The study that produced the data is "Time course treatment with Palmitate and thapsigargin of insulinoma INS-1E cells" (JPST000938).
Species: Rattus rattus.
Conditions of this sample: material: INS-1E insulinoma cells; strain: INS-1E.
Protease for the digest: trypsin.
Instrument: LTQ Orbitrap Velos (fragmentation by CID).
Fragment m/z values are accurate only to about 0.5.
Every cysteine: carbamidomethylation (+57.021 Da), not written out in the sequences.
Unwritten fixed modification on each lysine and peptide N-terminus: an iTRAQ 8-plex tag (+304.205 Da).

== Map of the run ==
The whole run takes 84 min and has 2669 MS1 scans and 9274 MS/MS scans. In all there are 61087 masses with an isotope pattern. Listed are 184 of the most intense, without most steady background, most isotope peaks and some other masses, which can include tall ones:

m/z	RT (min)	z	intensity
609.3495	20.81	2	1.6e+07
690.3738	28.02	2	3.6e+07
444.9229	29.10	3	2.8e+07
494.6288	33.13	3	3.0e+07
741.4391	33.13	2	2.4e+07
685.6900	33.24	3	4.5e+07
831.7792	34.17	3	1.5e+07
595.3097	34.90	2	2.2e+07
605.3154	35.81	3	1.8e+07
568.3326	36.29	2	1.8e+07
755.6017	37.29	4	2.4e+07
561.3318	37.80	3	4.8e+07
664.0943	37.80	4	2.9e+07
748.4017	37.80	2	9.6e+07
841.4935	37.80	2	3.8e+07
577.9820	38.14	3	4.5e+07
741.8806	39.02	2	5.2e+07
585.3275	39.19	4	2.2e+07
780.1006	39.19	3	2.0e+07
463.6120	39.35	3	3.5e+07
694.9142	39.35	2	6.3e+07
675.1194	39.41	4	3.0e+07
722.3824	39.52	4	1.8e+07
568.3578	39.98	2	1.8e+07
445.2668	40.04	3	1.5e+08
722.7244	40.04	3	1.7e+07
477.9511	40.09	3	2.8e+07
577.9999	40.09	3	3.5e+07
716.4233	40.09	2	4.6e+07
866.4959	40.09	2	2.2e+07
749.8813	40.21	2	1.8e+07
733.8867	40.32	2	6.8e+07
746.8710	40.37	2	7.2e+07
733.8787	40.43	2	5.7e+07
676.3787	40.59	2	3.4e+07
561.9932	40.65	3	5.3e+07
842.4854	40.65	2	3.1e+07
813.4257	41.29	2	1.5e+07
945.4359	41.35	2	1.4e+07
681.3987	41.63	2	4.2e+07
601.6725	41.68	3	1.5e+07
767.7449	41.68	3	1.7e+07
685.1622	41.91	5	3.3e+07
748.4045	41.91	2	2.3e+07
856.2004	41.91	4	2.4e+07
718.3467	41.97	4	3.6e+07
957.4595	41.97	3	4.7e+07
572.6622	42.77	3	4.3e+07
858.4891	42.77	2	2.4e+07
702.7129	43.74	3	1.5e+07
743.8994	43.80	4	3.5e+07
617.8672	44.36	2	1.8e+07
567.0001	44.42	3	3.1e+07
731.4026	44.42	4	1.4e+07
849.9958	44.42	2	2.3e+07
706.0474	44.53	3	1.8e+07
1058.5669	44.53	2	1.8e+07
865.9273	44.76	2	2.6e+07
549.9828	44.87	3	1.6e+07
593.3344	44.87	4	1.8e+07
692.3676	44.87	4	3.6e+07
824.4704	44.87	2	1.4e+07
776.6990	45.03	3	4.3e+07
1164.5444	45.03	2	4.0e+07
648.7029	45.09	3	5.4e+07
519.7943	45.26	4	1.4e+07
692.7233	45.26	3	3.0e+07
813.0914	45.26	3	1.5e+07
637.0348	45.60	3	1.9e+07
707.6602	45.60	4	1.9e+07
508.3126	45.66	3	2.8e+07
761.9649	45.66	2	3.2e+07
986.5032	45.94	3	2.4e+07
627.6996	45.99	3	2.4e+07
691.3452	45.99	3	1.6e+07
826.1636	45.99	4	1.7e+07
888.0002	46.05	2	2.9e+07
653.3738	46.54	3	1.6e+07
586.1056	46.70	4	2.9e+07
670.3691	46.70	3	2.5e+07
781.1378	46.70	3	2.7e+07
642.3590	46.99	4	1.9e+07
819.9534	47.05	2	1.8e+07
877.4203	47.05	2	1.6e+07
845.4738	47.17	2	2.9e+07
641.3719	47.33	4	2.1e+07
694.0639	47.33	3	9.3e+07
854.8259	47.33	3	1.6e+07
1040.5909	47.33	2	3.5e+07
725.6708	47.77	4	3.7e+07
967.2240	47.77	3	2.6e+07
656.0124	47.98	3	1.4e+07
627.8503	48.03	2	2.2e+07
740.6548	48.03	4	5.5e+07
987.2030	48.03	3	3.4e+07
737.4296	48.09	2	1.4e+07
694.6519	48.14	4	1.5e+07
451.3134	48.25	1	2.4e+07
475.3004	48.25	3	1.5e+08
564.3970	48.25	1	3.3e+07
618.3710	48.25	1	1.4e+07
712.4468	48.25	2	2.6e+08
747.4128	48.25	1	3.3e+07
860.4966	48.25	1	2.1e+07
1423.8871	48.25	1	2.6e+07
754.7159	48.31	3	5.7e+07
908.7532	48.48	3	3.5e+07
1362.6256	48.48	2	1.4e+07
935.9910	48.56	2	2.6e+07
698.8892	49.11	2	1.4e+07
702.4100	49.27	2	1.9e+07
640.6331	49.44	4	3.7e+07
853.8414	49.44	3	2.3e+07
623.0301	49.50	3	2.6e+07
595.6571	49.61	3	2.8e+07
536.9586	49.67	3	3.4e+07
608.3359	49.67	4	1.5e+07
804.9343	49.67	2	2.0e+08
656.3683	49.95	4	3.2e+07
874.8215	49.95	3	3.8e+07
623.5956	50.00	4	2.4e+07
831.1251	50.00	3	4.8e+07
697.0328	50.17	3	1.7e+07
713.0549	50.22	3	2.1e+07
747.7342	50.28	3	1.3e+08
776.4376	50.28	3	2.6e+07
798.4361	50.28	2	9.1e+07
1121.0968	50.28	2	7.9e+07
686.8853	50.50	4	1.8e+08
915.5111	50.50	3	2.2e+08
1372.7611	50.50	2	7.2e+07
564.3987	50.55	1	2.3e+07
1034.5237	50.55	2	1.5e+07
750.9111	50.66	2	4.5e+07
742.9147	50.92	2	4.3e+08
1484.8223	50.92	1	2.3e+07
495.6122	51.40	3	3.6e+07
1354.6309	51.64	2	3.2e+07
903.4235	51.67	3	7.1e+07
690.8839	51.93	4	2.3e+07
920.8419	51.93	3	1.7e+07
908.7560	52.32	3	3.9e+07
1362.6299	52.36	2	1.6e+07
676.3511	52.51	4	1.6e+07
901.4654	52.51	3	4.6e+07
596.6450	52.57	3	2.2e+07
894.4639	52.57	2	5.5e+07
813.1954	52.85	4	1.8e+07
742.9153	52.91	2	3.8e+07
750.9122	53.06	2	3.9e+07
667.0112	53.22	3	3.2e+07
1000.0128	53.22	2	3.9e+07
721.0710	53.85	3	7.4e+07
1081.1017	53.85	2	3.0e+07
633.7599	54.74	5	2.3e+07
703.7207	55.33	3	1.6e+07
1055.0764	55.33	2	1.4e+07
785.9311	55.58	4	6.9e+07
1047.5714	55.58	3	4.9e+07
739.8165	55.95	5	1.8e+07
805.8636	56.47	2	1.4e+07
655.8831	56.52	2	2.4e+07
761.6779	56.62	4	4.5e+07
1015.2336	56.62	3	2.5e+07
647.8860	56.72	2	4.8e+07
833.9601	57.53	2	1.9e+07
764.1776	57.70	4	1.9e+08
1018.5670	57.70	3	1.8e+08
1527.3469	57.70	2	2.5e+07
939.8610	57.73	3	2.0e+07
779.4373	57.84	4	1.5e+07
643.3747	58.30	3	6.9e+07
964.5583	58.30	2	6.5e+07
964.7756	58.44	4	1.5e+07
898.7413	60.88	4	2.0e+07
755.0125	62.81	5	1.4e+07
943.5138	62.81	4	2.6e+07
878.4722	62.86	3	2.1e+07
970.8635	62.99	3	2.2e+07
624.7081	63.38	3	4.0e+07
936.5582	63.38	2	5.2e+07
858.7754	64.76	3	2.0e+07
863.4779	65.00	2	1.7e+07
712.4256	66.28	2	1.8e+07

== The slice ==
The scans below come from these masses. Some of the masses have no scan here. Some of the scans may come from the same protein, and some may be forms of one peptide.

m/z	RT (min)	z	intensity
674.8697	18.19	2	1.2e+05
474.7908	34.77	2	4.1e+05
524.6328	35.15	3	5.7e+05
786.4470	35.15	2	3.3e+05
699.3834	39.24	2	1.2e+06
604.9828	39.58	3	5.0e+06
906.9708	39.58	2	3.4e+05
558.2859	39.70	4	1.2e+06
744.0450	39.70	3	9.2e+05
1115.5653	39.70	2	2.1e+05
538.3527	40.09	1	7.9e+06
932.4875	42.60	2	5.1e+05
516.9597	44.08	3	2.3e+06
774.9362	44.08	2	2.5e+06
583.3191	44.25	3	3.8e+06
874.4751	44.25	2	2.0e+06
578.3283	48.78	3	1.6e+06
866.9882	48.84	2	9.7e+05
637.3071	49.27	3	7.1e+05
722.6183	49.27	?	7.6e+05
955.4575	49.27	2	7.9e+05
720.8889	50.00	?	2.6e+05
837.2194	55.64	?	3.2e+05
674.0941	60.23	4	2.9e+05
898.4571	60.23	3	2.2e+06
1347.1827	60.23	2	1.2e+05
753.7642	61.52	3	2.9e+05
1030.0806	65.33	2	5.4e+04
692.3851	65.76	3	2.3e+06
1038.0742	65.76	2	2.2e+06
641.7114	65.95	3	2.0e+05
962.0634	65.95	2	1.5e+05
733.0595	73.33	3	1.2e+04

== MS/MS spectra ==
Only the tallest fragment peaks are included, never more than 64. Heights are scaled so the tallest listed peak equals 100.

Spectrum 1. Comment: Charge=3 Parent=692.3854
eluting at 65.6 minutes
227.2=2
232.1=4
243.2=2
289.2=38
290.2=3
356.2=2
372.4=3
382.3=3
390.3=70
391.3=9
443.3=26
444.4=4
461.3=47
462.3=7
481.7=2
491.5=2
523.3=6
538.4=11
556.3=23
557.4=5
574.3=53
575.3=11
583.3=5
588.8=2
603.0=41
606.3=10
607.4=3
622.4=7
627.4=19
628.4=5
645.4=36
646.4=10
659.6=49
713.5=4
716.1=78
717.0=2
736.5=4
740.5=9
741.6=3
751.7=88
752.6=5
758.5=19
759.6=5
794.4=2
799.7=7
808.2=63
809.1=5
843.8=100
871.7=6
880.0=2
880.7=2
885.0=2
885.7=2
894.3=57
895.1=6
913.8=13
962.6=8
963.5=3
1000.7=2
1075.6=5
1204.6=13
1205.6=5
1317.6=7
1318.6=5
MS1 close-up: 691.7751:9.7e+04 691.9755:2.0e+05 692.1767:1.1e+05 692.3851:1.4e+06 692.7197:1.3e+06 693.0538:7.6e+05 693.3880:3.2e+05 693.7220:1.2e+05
Hits:
1. W[+31.9898]VGGPEIELIAIATGGR 90%
Protein: T-complex protein 1 subunit epsilon (Cct5, Q68FQ0, Rattus norvegicus)
Assignments: {"232.1": "y2", "289.2": "y3", "390.3": "y4", "391.3": "y4 iso1", "443.3": "y5-H2O", "444.4": "y5-H2O iso1", "461.3": "y5", "462.3": "y5 iso1", "523.3": "b1", "538.4": "b7^2+", "556.3": "y6-H2O", "574.3": "y6", "575.3": "y6 iso1", "603.0": "b8^2+", "622.4": "b2", "627.4": "y7-H2O", "645.4": "y7", "646.4": "y7 iso1", "659.6": "b9^2+", "716.1": "b10^2+", "736.5": "b4", "740.5": "y8-H2O", "741.6": "y8-H2O iso1", "751.7": "b11^2+", "758.5": "y8", "759.6": "y8 iso1", "808.2": "b12^2+", "843.8": "b13^2+", "871.7": "y9", "894.3": "b14^2+", "913.8": "b15-H2O^2+", "962.6": "b6", "963.5": "b6 iso1", "1000.7": "y10", "1075.6": "b7", "1204.6": "b8", "1205.6": "b8 iso1"}

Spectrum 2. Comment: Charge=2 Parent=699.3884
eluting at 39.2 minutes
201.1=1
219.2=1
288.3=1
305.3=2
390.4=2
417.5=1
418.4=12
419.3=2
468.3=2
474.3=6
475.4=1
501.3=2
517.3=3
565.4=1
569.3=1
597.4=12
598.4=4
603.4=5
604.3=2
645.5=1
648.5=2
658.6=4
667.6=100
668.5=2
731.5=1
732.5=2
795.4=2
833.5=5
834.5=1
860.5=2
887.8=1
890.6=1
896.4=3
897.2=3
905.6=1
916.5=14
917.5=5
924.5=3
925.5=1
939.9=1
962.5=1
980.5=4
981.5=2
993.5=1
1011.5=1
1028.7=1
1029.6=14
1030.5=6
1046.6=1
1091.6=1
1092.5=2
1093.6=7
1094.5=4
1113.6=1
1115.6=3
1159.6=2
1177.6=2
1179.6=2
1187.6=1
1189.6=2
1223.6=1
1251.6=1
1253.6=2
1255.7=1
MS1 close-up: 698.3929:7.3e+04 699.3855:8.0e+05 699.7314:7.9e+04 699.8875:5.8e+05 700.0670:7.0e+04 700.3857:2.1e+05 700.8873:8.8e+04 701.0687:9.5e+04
Hits:
1. LM[+15.9949]TEESVIR 90%
Protein: Ethylmalonyl-CoA decarboxylase (Echdc1, Q6AYG5, Rattus norvegicus)
Assignments: {"390.4": "a1", "418.4": "b1", "419.3": "b1 iso1", "474.3": "y4", "475.4": "y4 iso1", "603.4": "y5", "604.3": "y5 iso1", "732.5": "y6", "833.5": "y7", "834.5": "y7 iso1", "924.5": "b5", "925.5": "b5 iso1", "980.5": "y8", "981.5": "y8 iso1", "1093.6": "b7-NH3", "1094.5": "b7-NH3 iso1"}

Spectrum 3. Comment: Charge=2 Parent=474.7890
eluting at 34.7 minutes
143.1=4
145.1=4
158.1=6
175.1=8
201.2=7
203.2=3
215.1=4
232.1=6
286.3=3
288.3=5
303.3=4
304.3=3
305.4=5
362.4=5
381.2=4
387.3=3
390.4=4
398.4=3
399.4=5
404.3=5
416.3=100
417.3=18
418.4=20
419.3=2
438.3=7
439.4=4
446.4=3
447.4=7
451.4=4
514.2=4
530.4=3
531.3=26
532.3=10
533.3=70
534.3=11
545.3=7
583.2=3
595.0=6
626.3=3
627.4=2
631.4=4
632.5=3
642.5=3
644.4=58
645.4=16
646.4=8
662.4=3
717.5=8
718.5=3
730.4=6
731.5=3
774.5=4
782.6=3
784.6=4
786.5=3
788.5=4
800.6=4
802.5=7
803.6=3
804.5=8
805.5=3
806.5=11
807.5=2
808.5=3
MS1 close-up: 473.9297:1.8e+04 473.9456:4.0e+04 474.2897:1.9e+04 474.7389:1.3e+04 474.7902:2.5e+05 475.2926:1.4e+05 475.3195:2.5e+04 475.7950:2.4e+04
Hits: unidentified

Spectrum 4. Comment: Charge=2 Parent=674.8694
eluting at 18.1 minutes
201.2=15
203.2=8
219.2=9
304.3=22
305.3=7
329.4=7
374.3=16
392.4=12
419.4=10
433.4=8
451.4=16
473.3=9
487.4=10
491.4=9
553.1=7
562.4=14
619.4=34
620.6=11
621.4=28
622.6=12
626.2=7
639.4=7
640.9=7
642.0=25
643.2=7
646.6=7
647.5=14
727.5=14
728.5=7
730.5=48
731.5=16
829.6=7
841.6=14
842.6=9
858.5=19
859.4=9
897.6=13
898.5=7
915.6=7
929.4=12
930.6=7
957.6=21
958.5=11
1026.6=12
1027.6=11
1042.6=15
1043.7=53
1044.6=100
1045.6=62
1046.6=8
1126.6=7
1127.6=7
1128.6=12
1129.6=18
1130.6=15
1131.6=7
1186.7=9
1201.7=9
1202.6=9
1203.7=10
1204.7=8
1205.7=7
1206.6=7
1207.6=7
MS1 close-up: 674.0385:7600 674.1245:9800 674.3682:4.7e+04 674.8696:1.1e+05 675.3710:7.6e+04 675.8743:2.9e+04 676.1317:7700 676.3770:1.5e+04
Hits:
1. SVQPISEER 99%
Protein: Septin-9 (Septin9, Q9QZR6, Rattus norvegicus)
Assignments: {"304.3": "y2", "392.4": "b1", "433.4": "y3", "473.3": "b2-H2O", "491.4": "b2", "619.4": "b3", "620.6": "b3 iso1", "730.5": "y6", "731.5": "y6 iso1", "829.6": "b5", "858.5": "y7", "859.4": "y7 iso1", "957.6": "y8", "958.5": "y8 iso1"}

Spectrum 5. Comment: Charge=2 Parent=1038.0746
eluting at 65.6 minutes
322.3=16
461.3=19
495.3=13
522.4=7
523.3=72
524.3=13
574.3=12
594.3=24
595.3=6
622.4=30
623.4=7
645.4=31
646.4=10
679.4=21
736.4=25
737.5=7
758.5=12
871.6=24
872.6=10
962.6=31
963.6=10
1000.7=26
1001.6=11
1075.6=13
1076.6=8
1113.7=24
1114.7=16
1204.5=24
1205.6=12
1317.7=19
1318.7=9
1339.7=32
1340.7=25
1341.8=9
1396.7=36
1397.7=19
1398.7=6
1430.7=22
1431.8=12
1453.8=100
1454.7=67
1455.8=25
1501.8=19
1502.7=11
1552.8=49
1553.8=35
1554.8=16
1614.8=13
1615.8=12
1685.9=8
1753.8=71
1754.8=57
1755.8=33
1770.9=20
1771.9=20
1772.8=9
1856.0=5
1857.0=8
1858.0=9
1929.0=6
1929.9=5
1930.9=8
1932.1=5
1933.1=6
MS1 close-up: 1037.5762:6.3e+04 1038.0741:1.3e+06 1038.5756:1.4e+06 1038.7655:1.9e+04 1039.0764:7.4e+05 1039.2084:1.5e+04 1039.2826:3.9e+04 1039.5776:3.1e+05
Same neutral mass as scan 1, in a different charge state and at about the same time. The peaks in common include scan 1's b7, b8, y5, y6, y7, y8, y9 and y10.
Hits:
1. W[+31.9898]VGGPEIELIAIATGGR 90%
Protein: T-complex protein 1 subunit epsilon (Cct5, Q68FQ0, Rattus norvegicus)
Assignments: {"461.3": "y5", "495.3": "a1", "523.3": "b1", "524.3": "b1 iso1", "574.3": "y6", "594.3": "a2", "622.4": "b2", "623.4": "b2 iso1", "645.4": "y7", "646.4": "y7 iso1", "679.4": "b3", "736.4": "b4", "737.5": "b4 iso1", "758.5": "y8", "871.6": "y9", "872.6": "y9 iso1", "962.6": "b6", "963.6": "b6 iso1", "1000.7": "y10", "1001.6": "y10 iso1", "1075.6": "b7", "1076.6": "b7 iso1", "1113.7": "y11", "1114.7": "y11 iso1", "1204.5": "b8", "1205.6": "b8 iso1", "1317.7": "b9", "1318.7": "b9 iso1", "1339.7": "y13", "1340.7": "y13 iso1", "1396.7": "y14", "1397.7": "y14 iso1", "1430.7": "b10", "1431.8": "b10 iso1", "1453.8": "y15", "1454.7": "y15 iso1", "1501.8": "b11", "1502.7": "b11 iso1", "1552.8": "y16", "1553.8": "y16 iso1", "1614.8": "b12", "1615.8": "b12 iso1", "1685.9": "b13"}

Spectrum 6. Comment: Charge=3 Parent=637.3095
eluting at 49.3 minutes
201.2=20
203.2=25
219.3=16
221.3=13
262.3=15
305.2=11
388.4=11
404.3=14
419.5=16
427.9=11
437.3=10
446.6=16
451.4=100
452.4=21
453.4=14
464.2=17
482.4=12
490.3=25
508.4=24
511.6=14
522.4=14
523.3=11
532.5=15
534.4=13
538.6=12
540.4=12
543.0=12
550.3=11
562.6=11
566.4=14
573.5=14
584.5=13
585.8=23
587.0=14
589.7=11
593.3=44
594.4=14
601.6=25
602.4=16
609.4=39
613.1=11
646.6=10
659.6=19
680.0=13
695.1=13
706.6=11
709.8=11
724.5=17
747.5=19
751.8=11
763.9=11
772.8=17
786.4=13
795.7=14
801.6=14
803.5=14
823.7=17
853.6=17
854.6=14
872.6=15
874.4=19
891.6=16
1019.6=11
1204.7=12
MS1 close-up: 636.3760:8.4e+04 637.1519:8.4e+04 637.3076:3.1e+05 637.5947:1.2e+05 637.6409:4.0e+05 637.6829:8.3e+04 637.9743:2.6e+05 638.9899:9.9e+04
Hits:
1. VM[+15.9949]FSSFGQIEECR 98%
Protein: CUGBP Elav-like family member 1 (Celf1, Q4QQT3, Rattus norvegicus)
Assignments: {"404.3": "b1", "446.6": "y7^2+", "464.2": "y3", "593.3": "y4", "594.4": "y4 iso1", "659.6": "b9^2+", "872.6": "b5", "891.6": "y7", "1019.6": "b6", "1204.7": "b8"}

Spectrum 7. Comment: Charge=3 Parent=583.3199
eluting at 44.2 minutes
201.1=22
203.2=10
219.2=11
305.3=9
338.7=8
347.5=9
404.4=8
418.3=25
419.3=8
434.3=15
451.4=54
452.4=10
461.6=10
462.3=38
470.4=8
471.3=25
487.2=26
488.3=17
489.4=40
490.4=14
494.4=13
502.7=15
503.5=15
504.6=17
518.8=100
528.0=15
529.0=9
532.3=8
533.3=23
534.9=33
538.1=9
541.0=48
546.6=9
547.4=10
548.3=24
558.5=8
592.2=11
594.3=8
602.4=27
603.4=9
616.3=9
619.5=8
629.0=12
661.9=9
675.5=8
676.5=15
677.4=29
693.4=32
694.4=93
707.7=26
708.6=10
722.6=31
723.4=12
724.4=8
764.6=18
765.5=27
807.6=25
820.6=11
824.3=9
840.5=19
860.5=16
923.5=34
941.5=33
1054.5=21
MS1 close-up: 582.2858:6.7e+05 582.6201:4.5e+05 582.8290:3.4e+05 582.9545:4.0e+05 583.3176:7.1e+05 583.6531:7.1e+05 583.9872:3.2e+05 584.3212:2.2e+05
Hits:
1. EVCFTIENK 99%
Protein: Staphylococcal nuclease domain-containing protein 1 (Snd1, Q66X93, Rattus norvegicus)
Assignments: {"404.4": "y4^2+", "434.3": "b1", "451.4": "y1", "452.4": "y1 iso1", "462.3": "b5-H2O^2+", "471.3": "b5^2+", "518.8": "b6-H2O^2+", "528.0": "b6^2+", "533.3": "b2", "547.4": "y2-H2O", "592.2": "b7^2+", "677.4": "y3-NH3", "693.4": "b3", "694.4": "y3", "807.6": "y4", "840.5": "b4", "923.5": "b5-H2O", "941.5": "b5", "1054.5": "b6"}

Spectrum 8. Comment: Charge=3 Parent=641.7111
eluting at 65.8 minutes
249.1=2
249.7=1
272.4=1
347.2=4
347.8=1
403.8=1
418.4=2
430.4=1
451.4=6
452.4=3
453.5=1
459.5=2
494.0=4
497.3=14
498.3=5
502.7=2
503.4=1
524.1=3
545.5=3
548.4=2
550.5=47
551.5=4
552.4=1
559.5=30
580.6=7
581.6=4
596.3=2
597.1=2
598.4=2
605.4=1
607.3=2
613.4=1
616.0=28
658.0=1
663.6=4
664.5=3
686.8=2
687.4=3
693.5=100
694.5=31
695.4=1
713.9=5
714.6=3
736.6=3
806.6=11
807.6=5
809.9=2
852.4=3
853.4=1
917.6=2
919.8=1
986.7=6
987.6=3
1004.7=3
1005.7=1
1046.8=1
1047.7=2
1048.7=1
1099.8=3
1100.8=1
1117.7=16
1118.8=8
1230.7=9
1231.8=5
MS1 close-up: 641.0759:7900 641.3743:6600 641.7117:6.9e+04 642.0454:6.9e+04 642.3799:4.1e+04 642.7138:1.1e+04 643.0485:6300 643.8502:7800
Hits:
1. LAEVAESLIPVPGAPR 99%
Protein: Transmembrane protein 102 (Tmem102, F1M0L2, Rattus norvegicus)
Assignments: {"347.2": "y7^2+", "451.4": "y9-H2O^2+", "497.3": "y5", "498.3": "y5 iso1", "550.5": "b8-H2O^2+", "559.5": "b8^2+ or y11-H2O^2+", "616.0": "b9^2+", "693.5": "y7", "694.5": "y7 iso1", "713.9": "b11^2+", "806.6": "y8", "807.6": "y8 iso1", "1004.7": "b7", "1005.7": "b7 iso1", "1117.7": "b8", "1118.8": "b8 iso1", "1230.7": "b9", "1231.8": "b9 iso1"}

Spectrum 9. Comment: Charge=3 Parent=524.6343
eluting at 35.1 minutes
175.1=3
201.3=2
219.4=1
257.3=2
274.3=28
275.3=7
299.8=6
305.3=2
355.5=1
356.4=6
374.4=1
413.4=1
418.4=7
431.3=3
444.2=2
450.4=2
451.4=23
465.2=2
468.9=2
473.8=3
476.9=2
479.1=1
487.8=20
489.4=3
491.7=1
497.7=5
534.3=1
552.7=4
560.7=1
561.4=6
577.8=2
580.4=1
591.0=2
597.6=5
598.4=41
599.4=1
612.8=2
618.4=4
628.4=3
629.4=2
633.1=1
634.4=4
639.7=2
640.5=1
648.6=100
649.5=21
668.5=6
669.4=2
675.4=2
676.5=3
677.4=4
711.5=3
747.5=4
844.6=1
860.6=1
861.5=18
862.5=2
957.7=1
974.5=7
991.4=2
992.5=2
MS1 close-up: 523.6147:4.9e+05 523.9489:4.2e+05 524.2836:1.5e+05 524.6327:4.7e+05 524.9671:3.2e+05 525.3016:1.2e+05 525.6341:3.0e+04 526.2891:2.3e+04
Hits:
1. IAEENIM[+15.9949]K 99%
Protein: Similar to XAP-5 protein (Predicted), isoform CRA_a (Fam50a, A6KRQ9, Rattus norvegicus)
Assignments: {"299.8": "y2^2+", "356.4": "y3^2+", "418.4": "b1", "431.3": "b5^2+", "451.4": "y1", "487.8": "b6^2+", "489.4": "b2", "561.4": "b7^2+", "598.4": "y2", "599.4": "y2 iso1", "618.4": "b3", "711.5": "y3", "747.5": "b4", "861.5": "b5", "862.5": "b5 iso1", "974.5": "b6"}

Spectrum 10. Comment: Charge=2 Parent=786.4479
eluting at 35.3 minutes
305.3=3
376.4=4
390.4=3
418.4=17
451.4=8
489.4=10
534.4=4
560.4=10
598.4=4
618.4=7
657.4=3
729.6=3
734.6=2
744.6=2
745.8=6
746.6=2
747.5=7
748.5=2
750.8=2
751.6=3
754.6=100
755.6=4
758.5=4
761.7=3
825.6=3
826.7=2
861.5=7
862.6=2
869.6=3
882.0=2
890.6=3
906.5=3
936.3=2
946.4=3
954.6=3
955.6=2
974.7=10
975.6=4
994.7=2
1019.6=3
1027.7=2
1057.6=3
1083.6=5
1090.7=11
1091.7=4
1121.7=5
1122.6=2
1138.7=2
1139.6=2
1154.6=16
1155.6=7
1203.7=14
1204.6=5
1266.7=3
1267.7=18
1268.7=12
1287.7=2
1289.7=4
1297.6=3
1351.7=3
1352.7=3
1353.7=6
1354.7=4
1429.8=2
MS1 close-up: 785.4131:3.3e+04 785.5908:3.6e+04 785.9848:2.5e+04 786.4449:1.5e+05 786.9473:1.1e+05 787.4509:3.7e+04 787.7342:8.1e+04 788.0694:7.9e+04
The same neutral mass as scan 9, in a different charge state and at about the same time. Recurring here: that scan's b1, b2, b3, b4, b5, b6, y1 and y2.
Hits:
1. IAEENIM[+15.9949]K 99%
Protein: Similar to XAP-5 protein (Predicted), isoform CRA_a (Fam50a, A6KRQ9, Rattus norvegicus)
Assignments: {"390.4": "a1", "418.4": "b1", "451.4": "y1", "489.4": "b2", "598.4": "y2", "618.4": "b3", "729.6": "b4-H2O", "747.5": "b4", "748.5": "b4 iso1", "825.6": "y4", "826.7": "y4 iso1", "861.5": "b5", "862.6": "b5 iso1", "954.6": "y5", "955.6": "y5 iso1", "974.7": "b6", "975.6": "b6 iso1", "1083.6": "y6", "1121.7": "b7", "1122.6": "b7 iso1", "1154.6": "y7", "1155.6": "y7 iso1"}

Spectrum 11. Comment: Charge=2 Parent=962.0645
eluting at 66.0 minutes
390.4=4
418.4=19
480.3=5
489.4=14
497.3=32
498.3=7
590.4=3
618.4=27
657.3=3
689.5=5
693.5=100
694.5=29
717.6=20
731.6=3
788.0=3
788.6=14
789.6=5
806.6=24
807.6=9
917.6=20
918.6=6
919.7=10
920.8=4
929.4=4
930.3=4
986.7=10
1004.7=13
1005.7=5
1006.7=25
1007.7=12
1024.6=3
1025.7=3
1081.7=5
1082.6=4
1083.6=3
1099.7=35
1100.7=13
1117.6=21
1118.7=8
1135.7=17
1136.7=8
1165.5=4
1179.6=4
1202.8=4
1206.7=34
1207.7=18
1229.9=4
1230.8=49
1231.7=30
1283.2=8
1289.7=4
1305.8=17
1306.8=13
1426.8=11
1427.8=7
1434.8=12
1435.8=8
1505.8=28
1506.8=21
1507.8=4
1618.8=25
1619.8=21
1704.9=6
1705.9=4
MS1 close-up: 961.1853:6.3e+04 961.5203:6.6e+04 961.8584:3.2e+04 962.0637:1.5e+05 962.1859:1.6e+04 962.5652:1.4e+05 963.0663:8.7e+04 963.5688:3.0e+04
Same neutral mass as scan 8, in a different charge state and at about the same time. The peaks in common include scan 8's b7, b8, b9, y5, y7 and y8.
Hits:
1. LAEVAESLIPVPGAPR 99%
Protein: Transmembrane protein 102 (Tmem102, F1M0L2, Rattus norvegicus)
Assignments: {"390.4": "a1", "418.4": "b1", "480.3": "y5-NH3", "489.4": "b2", "497.3": "y5", "498.3": "y5 iso1", "590.4": "a3", "618.4": "b3", "689.5": "a4", "693.5": "y7", "694.5": "y7 iso1", "717.6": "b4", "788.6": "b5", "806.6": "y8", "807.6": "y8 iso1", "917.6": "b6", "918.6": "b6 iso1", "919.7": "y9", "920.8": "y9 iso1", "986.7": "b7-H2O", "1004.7": "b7", "1005.7": "b7 iso1", "1006.7": "y10", "1007.7": "y10 iso1", "1099.7": "b8-H2O", "1100.7": "b8-H2O iso1", "1117.6": "b8", "1135.7": "y11", "1136.7": "y11 iso1", "1202.8": "a9", "1206.7": "y12", "1207.7": "y12 iso1", "1230.8": "b9", "1231.7": "b9 iso1", "1305.8": "y13", "1306.8": "y13 iso1", "1426.8": "b11", "1427.8": "b11 iso1", "1434.8": "y14", "1435.8": "y14 iso1", "1505.8": "y15", "1506.8": "y15 iso1"}

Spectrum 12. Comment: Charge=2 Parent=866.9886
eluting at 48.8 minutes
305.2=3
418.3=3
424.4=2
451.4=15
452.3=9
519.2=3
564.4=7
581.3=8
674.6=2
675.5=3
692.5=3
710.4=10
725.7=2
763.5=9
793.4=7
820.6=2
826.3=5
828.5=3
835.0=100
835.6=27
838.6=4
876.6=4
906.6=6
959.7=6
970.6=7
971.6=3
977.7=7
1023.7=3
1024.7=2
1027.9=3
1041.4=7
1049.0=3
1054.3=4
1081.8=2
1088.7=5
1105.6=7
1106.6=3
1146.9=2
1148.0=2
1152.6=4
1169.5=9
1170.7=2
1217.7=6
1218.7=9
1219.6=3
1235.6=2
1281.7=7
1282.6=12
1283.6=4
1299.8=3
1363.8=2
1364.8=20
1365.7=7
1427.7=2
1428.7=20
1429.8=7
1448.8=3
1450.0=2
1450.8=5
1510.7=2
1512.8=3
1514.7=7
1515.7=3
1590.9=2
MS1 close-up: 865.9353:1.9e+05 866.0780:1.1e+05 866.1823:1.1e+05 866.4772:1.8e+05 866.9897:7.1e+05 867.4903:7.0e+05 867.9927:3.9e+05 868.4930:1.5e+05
Hits:
1. FEEM[+15.9949]IAQIK 99%
Protein: T-complex protein 1 subunit epsilon (Cct5, Q68FQ0, Rattus norvegicus)
Assignments: {"424.4": "a1", "451.4": "y1", "452.3": "b1", "564.4": "y2", "581.3": "b2", "692.5": "y3", "710.4": "b3", "763.5": "y4", "876.6": "y5", "970.6": "b5", "971.6": "b5 iso1", "1023.7": "y6", "1024.7": "y6 iso1", "1041.4": "b6", "1169.5": "b7", "1170.7": "b7 iso1", "1281.7": "y8", "1282.6": "b8", "1283.6": "b8 iso1"}

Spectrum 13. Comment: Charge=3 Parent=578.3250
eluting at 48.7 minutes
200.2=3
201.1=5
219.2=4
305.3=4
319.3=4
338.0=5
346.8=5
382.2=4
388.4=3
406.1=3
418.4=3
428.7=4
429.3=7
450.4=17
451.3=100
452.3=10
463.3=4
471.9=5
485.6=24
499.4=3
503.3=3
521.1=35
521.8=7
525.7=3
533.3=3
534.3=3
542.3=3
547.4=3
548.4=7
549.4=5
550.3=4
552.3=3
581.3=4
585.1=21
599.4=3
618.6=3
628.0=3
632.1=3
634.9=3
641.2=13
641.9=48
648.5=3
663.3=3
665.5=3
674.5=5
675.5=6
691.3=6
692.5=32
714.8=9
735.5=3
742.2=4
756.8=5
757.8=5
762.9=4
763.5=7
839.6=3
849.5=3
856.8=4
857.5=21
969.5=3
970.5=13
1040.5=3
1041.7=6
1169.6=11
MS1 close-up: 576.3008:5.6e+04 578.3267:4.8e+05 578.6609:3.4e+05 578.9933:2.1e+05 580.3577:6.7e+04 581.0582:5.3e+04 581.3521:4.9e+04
Same neutral mass as scan 12, at another charge and at about the same time. Shared peaks include that scan's b2, b5, b6, b7, y1, y3 and y4.
Hits:
1. FEEM[+15.9949]IAQIK 90%
Protein: T-complex protein 1 subunit epsilon (Cct5, Q68FQ0, Rattus norvegicus)
Assignments: {"429.3": "b4^2+", "451.3": "y1", "485.6": "b5^2+", "521.1": "b6^2+", "581.3": "b2", "585.1": "b7^2+", "641.2": "y8^2+", "674.5": "y3-H2O", "692.5": "y3", "763.5": "y4", "857.5": "b4", "970.5": "b5", "1041.7": "b6", "1169.6": "b7"}

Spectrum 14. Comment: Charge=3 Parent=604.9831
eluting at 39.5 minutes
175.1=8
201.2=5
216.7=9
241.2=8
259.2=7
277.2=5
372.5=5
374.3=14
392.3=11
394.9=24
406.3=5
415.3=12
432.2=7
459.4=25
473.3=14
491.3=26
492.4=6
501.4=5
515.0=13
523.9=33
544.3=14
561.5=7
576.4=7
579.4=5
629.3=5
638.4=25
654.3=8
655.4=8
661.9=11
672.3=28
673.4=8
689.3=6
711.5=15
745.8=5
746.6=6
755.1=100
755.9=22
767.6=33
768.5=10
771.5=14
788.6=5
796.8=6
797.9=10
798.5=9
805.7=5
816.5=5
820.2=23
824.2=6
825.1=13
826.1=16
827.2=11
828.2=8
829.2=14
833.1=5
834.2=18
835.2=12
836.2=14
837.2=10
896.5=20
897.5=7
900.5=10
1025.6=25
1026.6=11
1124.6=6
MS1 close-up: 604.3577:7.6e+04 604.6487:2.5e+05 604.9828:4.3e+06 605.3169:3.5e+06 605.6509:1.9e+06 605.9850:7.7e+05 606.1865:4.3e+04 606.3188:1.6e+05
Hits:
1. SVFEEEVQETRR 99%
Protein: Lamin B2 (Lmnb2, D3ZLC1, Rattus norvegicus)
Assignments: {"175.1": "y1", "216.7": "y3^2+", "392.3": "b1", "394.9": "y6^2+", "415.3": "y3-NH3", "432.2": "y3", "459.4": "y7^2+", "473.3": "b2-H2O", "491.3": "b2", "492.4": "b2 iso1", "515.0": "y8-H2O^2+", "523.9": "y8^2+", "544.3": "y4-NH3", "561.5": "y4", "579.4": "y9-H2O^2+", "638.4": "b3", "661.9": "y10^2+", "672.3": "y5-NH3", "673.4": "y5-NH3 iso1", "689.3": "y5", "711.5": "y11^2+", "767.6": "b4", "768.5": "b4 iso1", "771.5": "y6-NH3", "788.6": "y6", "820.2": "b11^2+", "896.5": "b5", "897.5": "b5 iso1", "900.5": "y7-NH3", "1025.6": "b6", "1026.6": "b6 iso1", "1124.6": "b7"}

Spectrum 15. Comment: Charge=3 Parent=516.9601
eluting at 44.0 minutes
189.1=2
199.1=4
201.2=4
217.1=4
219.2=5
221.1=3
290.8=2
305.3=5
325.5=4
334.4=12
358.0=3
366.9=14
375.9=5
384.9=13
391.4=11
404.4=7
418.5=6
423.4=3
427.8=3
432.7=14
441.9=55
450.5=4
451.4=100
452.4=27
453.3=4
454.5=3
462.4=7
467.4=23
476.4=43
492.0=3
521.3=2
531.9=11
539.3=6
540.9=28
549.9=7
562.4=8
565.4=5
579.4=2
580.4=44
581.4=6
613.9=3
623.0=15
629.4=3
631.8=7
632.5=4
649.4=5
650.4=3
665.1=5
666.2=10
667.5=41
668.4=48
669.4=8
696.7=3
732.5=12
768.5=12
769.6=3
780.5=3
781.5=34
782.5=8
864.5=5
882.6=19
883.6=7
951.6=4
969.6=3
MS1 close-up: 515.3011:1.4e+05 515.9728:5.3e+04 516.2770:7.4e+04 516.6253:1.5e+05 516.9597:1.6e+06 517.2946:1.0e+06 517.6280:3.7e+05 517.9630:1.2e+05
Hits:
1. FSELTSEK 99%
Protein: T-complex protein 1 subunit epsilon (Cct5, Q68FQ0, Rattus norvegicus)
Assignments: {"290.8": "y2^2+", "334.4": "y3^2+", "384.9": "y4^2+", "391.4": "b4^2+", "451.4": "y1", "476.4": "b6-H2O^2+", "562.4": "y2-H2O", "580.4": "y2", "581.4": "y2 iso1", "649.4": "y3-H2O", "667.5": "y3", "668.4": "b3", "669.4": "b3 iso1", "768.5": "y4", "769.6": "y4 iso1", "781.5": "b4", "782.5": "b4 iso1", "882.6": "b5", "883.6": "b5 iso1", "951.6": "b6-H2O", "969.6": "b6"}

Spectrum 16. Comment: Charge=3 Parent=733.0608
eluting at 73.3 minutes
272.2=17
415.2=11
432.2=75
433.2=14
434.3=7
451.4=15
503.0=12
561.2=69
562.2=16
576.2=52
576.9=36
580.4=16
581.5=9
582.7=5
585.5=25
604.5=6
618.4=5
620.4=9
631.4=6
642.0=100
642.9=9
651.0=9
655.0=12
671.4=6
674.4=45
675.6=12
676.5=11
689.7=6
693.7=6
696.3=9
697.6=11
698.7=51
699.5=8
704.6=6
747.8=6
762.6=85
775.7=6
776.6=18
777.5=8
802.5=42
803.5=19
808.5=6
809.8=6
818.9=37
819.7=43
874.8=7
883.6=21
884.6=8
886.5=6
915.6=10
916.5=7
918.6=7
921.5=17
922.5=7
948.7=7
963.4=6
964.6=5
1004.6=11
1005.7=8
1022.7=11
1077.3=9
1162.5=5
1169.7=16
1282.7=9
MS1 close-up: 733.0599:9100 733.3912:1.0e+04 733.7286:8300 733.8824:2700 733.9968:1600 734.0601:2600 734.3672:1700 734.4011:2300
Hits:
1. ETCLITFLLAGIECPR 99%
Protein: Staphylococcal nuclease domain-containing protein 1 (Snd1, Q66X93, Rattus norvegicus)
Assignments: {"272.2": "y2", "415.2": "y3-NH3", "432.2": "y3", "433.2": "y3 iso1", "434.3": "b1", "561.2": "y4", "562.2": "y4 iso1", "585.5": "b7^2+", "642.0": "b8^2+", "674.4": "y5", "675.6": "y5 iso1", "689.7": "b9-H2O^2+", "698.7": "b9^2+", "762.6": "b11^2+", "802.5": "y7", "803.5": "y7 iso1", "808.5": "b4", "818.9": "b12^2+", "883.6": "b13^2+", "915.6": "y8", "916.5": "y8 iso1", "921.5": "b5", "922.5": "b5 iso1", "1004.6": "b6-H2O", "1005.7": "b6-H2O iso1", "1022.7": "b6", "1169.7": "b7", "1282.7": "b8"}

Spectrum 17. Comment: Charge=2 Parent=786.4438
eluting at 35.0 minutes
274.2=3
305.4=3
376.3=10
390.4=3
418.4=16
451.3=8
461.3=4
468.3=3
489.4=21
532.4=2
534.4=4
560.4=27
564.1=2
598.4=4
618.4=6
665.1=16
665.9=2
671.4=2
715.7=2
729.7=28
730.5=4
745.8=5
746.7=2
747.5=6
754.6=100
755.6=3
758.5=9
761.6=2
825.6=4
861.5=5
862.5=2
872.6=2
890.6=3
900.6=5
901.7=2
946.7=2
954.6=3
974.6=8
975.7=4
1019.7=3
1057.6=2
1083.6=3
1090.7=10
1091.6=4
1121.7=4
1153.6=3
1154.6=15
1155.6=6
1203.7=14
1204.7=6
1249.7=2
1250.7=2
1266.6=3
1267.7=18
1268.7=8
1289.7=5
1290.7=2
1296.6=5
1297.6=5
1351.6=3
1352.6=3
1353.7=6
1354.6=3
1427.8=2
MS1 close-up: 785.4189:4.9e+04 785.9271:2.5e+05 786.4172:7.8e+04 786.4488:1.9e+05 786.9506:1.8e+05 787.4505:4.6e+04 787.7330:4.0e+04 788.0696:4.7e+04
The same neutral mass as scan 9, at another charge and at about the same time. Shared peaks include that scan's b1, b2, b3, b4, b5, b6, y1 and y2.
Hits:
1. IAEENIM[+15.9949]K 99%
Protein: Similar to XAP-5 protein (Predicted), isoform CRA_a (Fam50a, A6KRQ9, Rattus norvegicus)
Assignments: {"390.4": "a1", "418.4": "b1", "451.3": "y1", "461.3": "a2", "489.4": "b2", "598.4": "y2", "618.4": "b3", "747.5": "b4", "825.6": "y4", "861.5": "b5", "862.5": "b5 iso1", "954.6": "y5", "974.6": "b6", "975.7": "b6 iso1", "1083.6": "y6", "1121.7": "b7", "1154.6": "y7", "1155.6": "y7 iso1"}

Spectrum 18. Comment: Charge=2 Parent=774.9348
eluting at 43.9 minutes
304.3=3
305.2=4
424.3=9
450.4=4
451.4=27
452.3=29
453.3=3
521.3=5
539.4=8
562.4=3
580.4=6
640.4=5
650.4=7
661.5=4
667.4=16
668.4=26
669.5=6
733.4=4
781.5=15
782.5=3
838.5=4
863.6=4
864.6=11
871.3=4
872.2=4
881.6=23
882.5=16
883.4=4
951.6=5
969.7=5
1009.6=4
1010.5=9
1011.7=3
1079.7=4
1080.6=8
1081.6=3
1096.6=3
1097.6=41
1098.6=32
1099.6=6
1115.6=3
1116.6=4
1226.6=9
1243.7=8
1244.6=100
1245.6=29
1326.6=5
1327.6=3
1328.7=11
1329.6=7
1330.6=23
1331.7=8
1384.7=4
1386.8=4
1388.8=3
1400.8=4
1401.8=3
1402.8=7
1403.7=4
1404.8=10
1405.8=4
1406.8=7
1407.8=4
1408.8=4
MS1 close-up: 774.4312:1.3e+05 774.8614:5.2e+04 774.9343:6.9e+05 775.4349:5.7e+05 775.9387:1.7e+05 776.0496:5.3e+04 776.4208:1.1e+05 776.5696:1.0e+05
Same neutral mass as scan 15, at another charge and at about the same time. Shared peaks include scan 15's b3, b4, b5, b6, y1, y2 and y3.
Hits:
1. FSELTSEK 99%
Protein: T-complex protein 1 subunit epsilon (Cct5, Q68FQ0, Rattus norvegicus)
Assignments: {"424.3": "a1", "451.4": "y1", "452.3": "b1", "453.3": "b1 iso1", "521.3": "b2-H2O", "539.4": "b2", "562.4": "y2-H2O", "580.4": "y2", "640.4": "a3", "667.4": "y3", "668.4": "b3", "669.5": "b3 iso1", "781.5": "b4", "782.5": "b4 iso1", "863.6": "y5-H2O", "864.6": "b5-H2O or y5-NH3", "881.6": "y5", "882.5": "b5", "883.4": "b5 iso1", "951.6": "b6-H2O", "969.7": "b6", "1010.5": "y6", "1011.7": "y6 iso1", "1079.7": "y7-H2O", "1097.6": "y7"}

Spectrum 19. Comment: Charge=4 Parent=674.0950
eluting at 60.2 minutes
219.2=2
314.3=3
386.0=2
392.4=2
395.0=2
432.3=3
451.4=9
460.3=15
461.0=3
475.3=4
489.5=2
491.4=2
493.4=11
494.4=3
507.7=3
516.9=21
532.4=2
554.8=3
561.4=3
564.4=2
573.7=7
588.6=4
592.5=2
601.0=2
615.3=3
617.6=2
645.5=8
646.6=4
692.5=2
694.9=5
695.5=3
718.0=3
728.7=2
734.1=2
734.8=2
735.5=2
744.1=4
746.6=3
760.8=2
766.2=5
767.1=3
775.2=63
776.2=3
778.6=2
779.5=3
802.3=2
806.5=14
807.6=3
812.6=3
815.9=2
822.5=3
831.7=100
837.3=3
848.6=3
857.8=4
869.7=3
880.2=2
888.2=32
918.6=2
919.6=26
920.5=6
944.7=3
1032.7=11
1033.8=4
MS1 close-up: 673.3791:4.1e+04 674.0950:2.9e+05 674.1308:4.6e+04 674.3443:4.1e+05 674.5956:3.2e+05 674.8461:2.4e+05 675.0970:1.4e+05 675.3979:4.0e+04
Hits:
1. STPTDLILCVPHLYSCLEDR 99%
Protein: Cytoskeleton-associated protein 5 (Ckap5, A0A8I6ALB1, Rattus norvegicus)
Assignments: {"392.4": "b1", "460.3": "b6^2+", "475.3": "b2-H2O", "493.4": "b2", "494.4": "b2 iso1", "516.9": "b7^2+ or y12^3+", "532.4": "y4", "645.5": "y10^2+", "775.2": "y12^2+", "779.5": "y6", "806.5": "b5", "807.6": "b5 iso1", "831.7": "y13^2+", "888.2": "y14^2+", "919.6": "b6", "920.5": "b6 iso1", "944.7": "y15^2+", "1032.7": "b7", "1033.8": "b7 iso1"}

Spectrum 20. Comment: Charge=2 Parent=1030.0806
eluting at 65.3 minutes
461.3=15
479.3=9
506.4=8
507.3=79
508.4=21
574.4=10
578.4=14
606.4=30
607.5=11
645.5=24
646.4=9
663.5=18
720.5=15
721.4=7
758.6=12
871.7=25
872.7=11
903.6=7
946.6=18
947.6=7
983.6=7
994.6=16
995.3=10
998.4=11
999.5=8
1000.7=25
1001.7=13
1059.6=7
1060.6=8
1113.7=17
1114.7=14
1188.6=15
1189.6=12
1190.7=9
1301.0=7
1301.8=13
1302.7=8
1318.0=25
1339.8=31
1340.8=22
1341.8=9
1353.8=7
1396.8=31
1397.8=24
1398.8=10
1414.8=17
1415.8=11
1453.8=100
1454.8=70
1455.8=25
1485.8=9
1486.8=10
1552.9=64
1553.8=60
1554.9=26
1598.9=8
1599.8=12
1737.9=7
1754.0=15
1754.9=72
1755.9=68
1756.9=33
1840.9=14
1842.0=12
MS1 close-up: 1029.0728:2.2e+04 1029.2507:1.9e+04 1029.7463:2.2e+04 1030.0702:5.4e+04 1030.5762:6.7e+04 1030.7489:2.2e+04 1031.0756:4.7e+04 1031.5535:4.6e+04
Relative to scan 1, this peptide measures about 15.99 Da lighter. Recurring here: scan 1's y5, y6, y8, y9 and y10. Shifted by that mass: scan 1's b1 to 507.3, b2 to 606.4, b4 to 720.5, b6 to 946.6, b7 to 1059.6.
Hits:
1. W[+15.9949]VGGPEIELIAIATGGR 90%
Protein: T-complex protein 1 subunit epsilon (Cct5, Q68FQ0, Rattus norvegicus)
Assignments: {"461.3": "y5", "479.3": "a1", "507.3": "b1", "508.4": "b1 iso1", "574.4": "y6", "578.4": "a2", "606.4": "b2", "607.5": "b2 iso1", "645.5": "y7 or b3-H2O", "663.5": "b3", "720.5": "b4", "721.4": "b4 iso1", "758.6": "y8", "871.7": "y9", "872.7": "y9 iso1", "946.6": "b6", "947.6": "b6 iso1", "983.6": "y10-NH3", "1000.7": "y10", "1001.7": "y10 iso1", "1059.6": "b7", "1113.7": "y11", "1114.7": "y11 iso1", "1188.6": "b8", "1189.6": "b8 iso1", "1301.8": "b9", "1302.7": "b9 iso1", "1339.8": "y13", "1340.8": "y13 iso1", "1396.8": "y14", "1397.8": "y14 iso1", "1414.8": "b10", "1415.8": "b10 iso1", "1453.8": "y15", "1454.8": "y15 iso1", "1485.8": "b11", "1486.8": "b11 iso1", "1552.9": "y16", "1553.8": "y16 iso1", "1598.9": "b12"}

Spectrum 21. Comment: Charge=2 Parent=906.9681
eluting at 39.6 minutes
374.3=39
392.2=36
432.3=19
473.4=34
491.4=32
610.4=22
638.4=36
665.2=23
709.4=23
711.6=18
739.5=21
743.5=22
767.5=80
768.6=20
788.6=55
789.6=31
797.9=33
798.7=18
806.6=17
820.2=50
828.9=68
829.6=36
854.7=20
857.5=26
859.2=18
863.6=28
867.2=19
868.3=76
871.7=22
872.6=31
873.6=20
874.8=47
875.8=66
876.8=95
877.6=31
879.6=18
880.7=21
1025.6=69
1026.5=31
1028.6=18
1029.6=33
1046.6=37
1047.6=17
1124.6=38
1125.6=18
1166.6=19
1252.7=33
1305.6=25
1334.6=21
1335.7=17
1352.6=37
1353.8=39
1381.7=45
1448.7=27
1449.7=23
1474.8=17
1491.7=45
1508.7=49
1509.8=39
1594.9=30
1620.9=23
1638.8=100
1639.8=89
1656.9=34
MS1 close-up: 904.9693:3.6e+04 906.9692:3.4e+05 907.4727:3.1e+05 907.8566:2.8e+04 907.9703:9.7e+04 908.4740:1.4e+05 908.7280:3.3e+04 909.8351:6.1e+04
The same neutral mass as scan 14, in a different charge state and at about the same time. Shared peaks include scan 14's b3, b4, b6, b7, b11^2+, y3, y6 and y11^2+.
Hits:
1. SVFEEEVQETRR 99%
Protein: Lamin B2 (Lmnb2, D3ZLC1, Rattus norvegicus)
Assignments: {"392.2": "b1", "432.3": "y3", "473.4": "b2-H2O", "491.4": "b2", "610.4": "a3", "638.4": "b3", "711.6": "y11^2+", "739.5": "a4", "767.5": "b4", "768.6": "b4 iso1", "788.6": "y6", "789.6": "y6 iso1", "820.2": "b11^2+", "1025.6": "b6", "1026.5": "b6 iso1", "1028.6": "y8-H2O", "1046.6": "y8", "1047.6": "y8 iso1", "1124.6": "b7", "1125.6": "b7 iso1", "1252.7": "b8", "1305.6": "y10-NH3", "1381.7": "b9", "1620.9": "b11-H2O", "1638.8": "b11", "1639.8": "b11 iso1"}

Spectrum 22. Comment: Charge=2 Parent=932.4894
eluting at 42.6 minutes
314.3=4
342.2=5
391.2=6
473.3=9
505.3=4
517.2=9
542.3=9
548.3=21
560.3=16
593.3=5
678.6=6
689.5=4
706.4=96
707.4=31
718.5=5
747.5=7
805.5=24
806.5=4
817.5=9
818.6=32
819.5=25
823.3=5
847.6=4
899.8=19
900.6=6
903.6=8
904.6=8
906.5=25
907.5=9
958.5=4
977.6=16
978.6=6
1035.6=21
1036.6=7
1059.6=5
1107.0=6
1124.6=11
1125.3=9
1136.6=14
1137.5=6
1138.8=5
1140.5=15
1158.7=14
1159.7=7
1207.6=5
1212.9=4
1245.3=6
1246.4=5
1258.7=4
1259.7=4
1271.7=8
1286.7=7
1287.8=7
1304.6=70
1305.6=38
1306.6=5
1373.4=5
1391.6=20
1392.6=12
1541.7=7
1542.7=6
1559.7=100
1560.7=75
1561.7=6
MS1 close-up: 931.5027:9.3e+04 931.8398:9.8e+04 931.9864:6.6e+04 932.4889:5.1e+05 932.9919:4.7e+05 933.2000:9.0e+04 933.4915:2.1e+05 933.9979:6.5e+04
Hits:
1. PASPATETVPAFSER 99%
Protein: Staphylococcal nuclease domain-containing protein 1 (Snd1, Q66X93, Rattus norvegicus)
Assignments: {"391.2": "y3", "473.3": "b2", "542.3": "b3-H2O", "560.3": "b3", "689.5": "y6-NH3", "706.4": "y6", "707.4": "y6 iso1", "805.5": "y7", "806.5": "y7 iso1", "906.5": "y8", "907.5": "y8 iso1", "958.5": "b7", "1035.6": "y9", "1036.6": "y9 iso1", "1059.6": "b8", "1136.6": "y10", "1137.5": "y10 iso1", "1140.5": "b9-H2O", "1158.7": "b9", "1159.7": "b9 iso1", "1207.6": "y11", "1286.7": "y12-H2O", "1304.6": "y12", "1305.6": "y12 iso1", "1391.6": "y13", "1392.6": "y13 iso1"}

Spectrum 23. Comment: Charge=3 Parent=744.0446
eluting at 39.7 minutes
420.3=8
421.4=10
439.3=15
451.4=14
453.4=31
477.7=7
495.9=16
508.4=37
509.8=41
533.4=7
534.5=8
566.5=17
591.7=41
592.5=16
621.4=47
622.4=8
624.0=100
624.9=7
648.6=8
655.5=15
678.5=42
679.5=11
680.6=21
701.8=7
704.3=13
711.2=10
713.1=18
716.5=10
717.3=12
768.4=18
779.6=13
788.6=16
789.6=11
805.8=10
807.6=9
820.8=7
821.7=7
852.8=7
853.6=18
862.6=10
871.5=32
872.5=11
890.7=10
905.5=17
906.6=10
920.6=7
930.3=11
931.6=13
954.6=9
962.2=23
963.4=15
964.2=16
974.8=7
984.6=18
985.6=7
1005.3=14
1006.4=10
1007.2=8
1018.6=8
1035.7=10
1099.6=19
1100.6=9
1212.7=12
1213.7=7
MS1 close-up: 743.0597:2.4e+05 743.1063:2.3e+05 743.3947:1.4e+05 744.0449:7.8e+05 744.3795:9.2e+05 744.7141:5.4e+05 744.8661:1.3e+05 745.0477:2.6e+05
Hits:
1. NSDM[+15.9949]HLLDLESM[+15.9949]GK 99%
Protein: RAB GTPase activating protein 1 (Rabgap1, D3ZX42, Rattus norvegicus)
Assignments: {"451.4": "y1", "453.4": "b5^2+", "508.4": "y2", "509.8": "b6^2+", "566.5": "b7^2+", "621.4": "b3", "622.4": "b3 iso1", "624.0": "b8^2+", "655.5": "y3", "680.6": "b9^2+", "768.4": "b4", "779.6": "b11-H2O^2+", "788.6": "b11^2+", "805.8": "y11^2+", "871.5": "y5", "872.5": "y5 iso1", "890.7": "b13^2+", "905.5": "b5", "984.6": "y6", "985.6": "y6 iso1", "1018.6": "b6", "1099.6": "y7", "1100.6": "y7 iso1", "1212.7": "y8", "1213.7": "y8 iso1"}

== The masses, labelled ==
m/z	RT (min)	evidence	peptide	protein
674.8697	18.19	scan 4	SVQPISEER	Septin9
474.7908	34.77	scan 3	unknown	-
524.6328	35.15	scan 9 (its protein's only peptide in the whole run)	IAEENIM[+15.9949]K	Fam50a (rests on one peptide)
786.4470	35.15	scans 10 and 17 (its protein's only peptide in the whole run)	IAEENIM[+15.9949]K	Fam50a (rests on one peptide)
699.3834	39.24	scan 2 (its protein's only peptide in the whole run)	LM[+15.9949]TEESVIR	Echdc1 (rests on one peptide)
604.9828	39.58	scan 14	SVFEEEVQETRR	Lmnb2
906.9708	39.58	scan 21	SVFEEEVQETRR	Lmnb2
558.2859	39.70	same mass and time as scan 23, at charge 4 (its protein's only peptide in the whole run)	NSDM[+15.9949]HLLDLESM[+15.9949]GK	Rabgap1 (rests on one peptide)
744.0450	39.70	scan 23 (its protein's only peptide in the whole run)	NSDM[+15.9949]HLLDLESM[+15.9949]GK	Rabgap1 (rests on one peptide)
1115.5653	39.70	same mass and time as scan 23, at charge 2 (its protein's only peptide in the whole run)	NSDM[+15.9949]HLLDLESM[+15.9949]GK	Rabgap1 (rests on one peptide)
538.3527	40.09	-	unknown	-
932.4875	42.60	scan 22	PASPATETVPAFSER	Snd1
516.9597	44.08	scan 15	FSELTSEK	Cct5
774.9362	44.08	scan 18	FSELTSEK	Cct5
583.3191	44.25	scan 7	EVCFTIENK	Snd1
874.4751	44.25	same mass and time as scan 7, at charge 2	EVCFTIENK	Snd1
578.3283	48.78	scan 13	FEEM[+15.9949]IAQIK	Cct5
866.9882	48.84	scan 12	FEEM[+15.9949]IAQIK	Cct5
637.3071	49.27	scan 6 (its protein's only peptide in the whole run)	VM[+15.9949]FSSFGQIEECR	Celf1 (rests on one peptide)
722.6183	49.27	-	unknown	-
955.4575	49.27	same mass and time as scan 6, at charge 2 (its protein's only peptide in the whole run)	VM[+15.9949]FSSFGQIEECR	Celf1 (rests on one peptide)
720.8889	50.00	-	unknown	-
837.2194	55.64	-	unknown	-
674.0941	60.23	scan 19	STPTDLILCVPHLYSCLEDR	Ckap5
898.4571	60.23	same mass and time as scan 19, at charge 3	STPTDLILCVPHLYSCLEDR	Ckap5
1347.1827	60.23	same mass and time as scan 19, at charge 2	STPTDLILCVPHLYSCLEDR	Ckap5
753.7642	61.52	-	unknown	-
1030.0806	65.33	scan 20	W[+15.9949]VGGPEIELIAIATGGR	Cct5
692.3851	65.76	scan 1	W[+31.9898]VGGPEIELIAIATGGR	Cct5
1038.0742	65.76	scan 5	W[+31.9898]VGGPEIELIAIATGGR	Cct5
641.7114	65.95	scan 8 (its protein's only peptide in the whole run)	LAEVAESLIPVPGAPR	Tmem102 (rests on one peptide)
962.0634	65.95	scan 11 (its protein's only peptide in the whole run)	LAEVAESLIPVPGAPR	Tmem102 (rests on one peptide)
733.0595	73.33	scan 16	ETCLITFLLAGIECPR	Snd1

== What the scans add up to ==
- Scans 1, 5, 12, 13, 15, 18 and 20: 3 peptides of T-complex protein 1 subunit epsilon (Cct5, Q68FQ0, Rattus norvegicus). These scans cover residues 285-293, 324-340 and 345-352 of its 541 residues.
- Scans 7, 16 and 22: 3 peptides of Staphylococcal nuclease domain-containing protein 1 (Snd1, Q66X93, Rattus norvegicus). These scans cover residues 93-101, 423-437 and 546-561 of its 909 residues.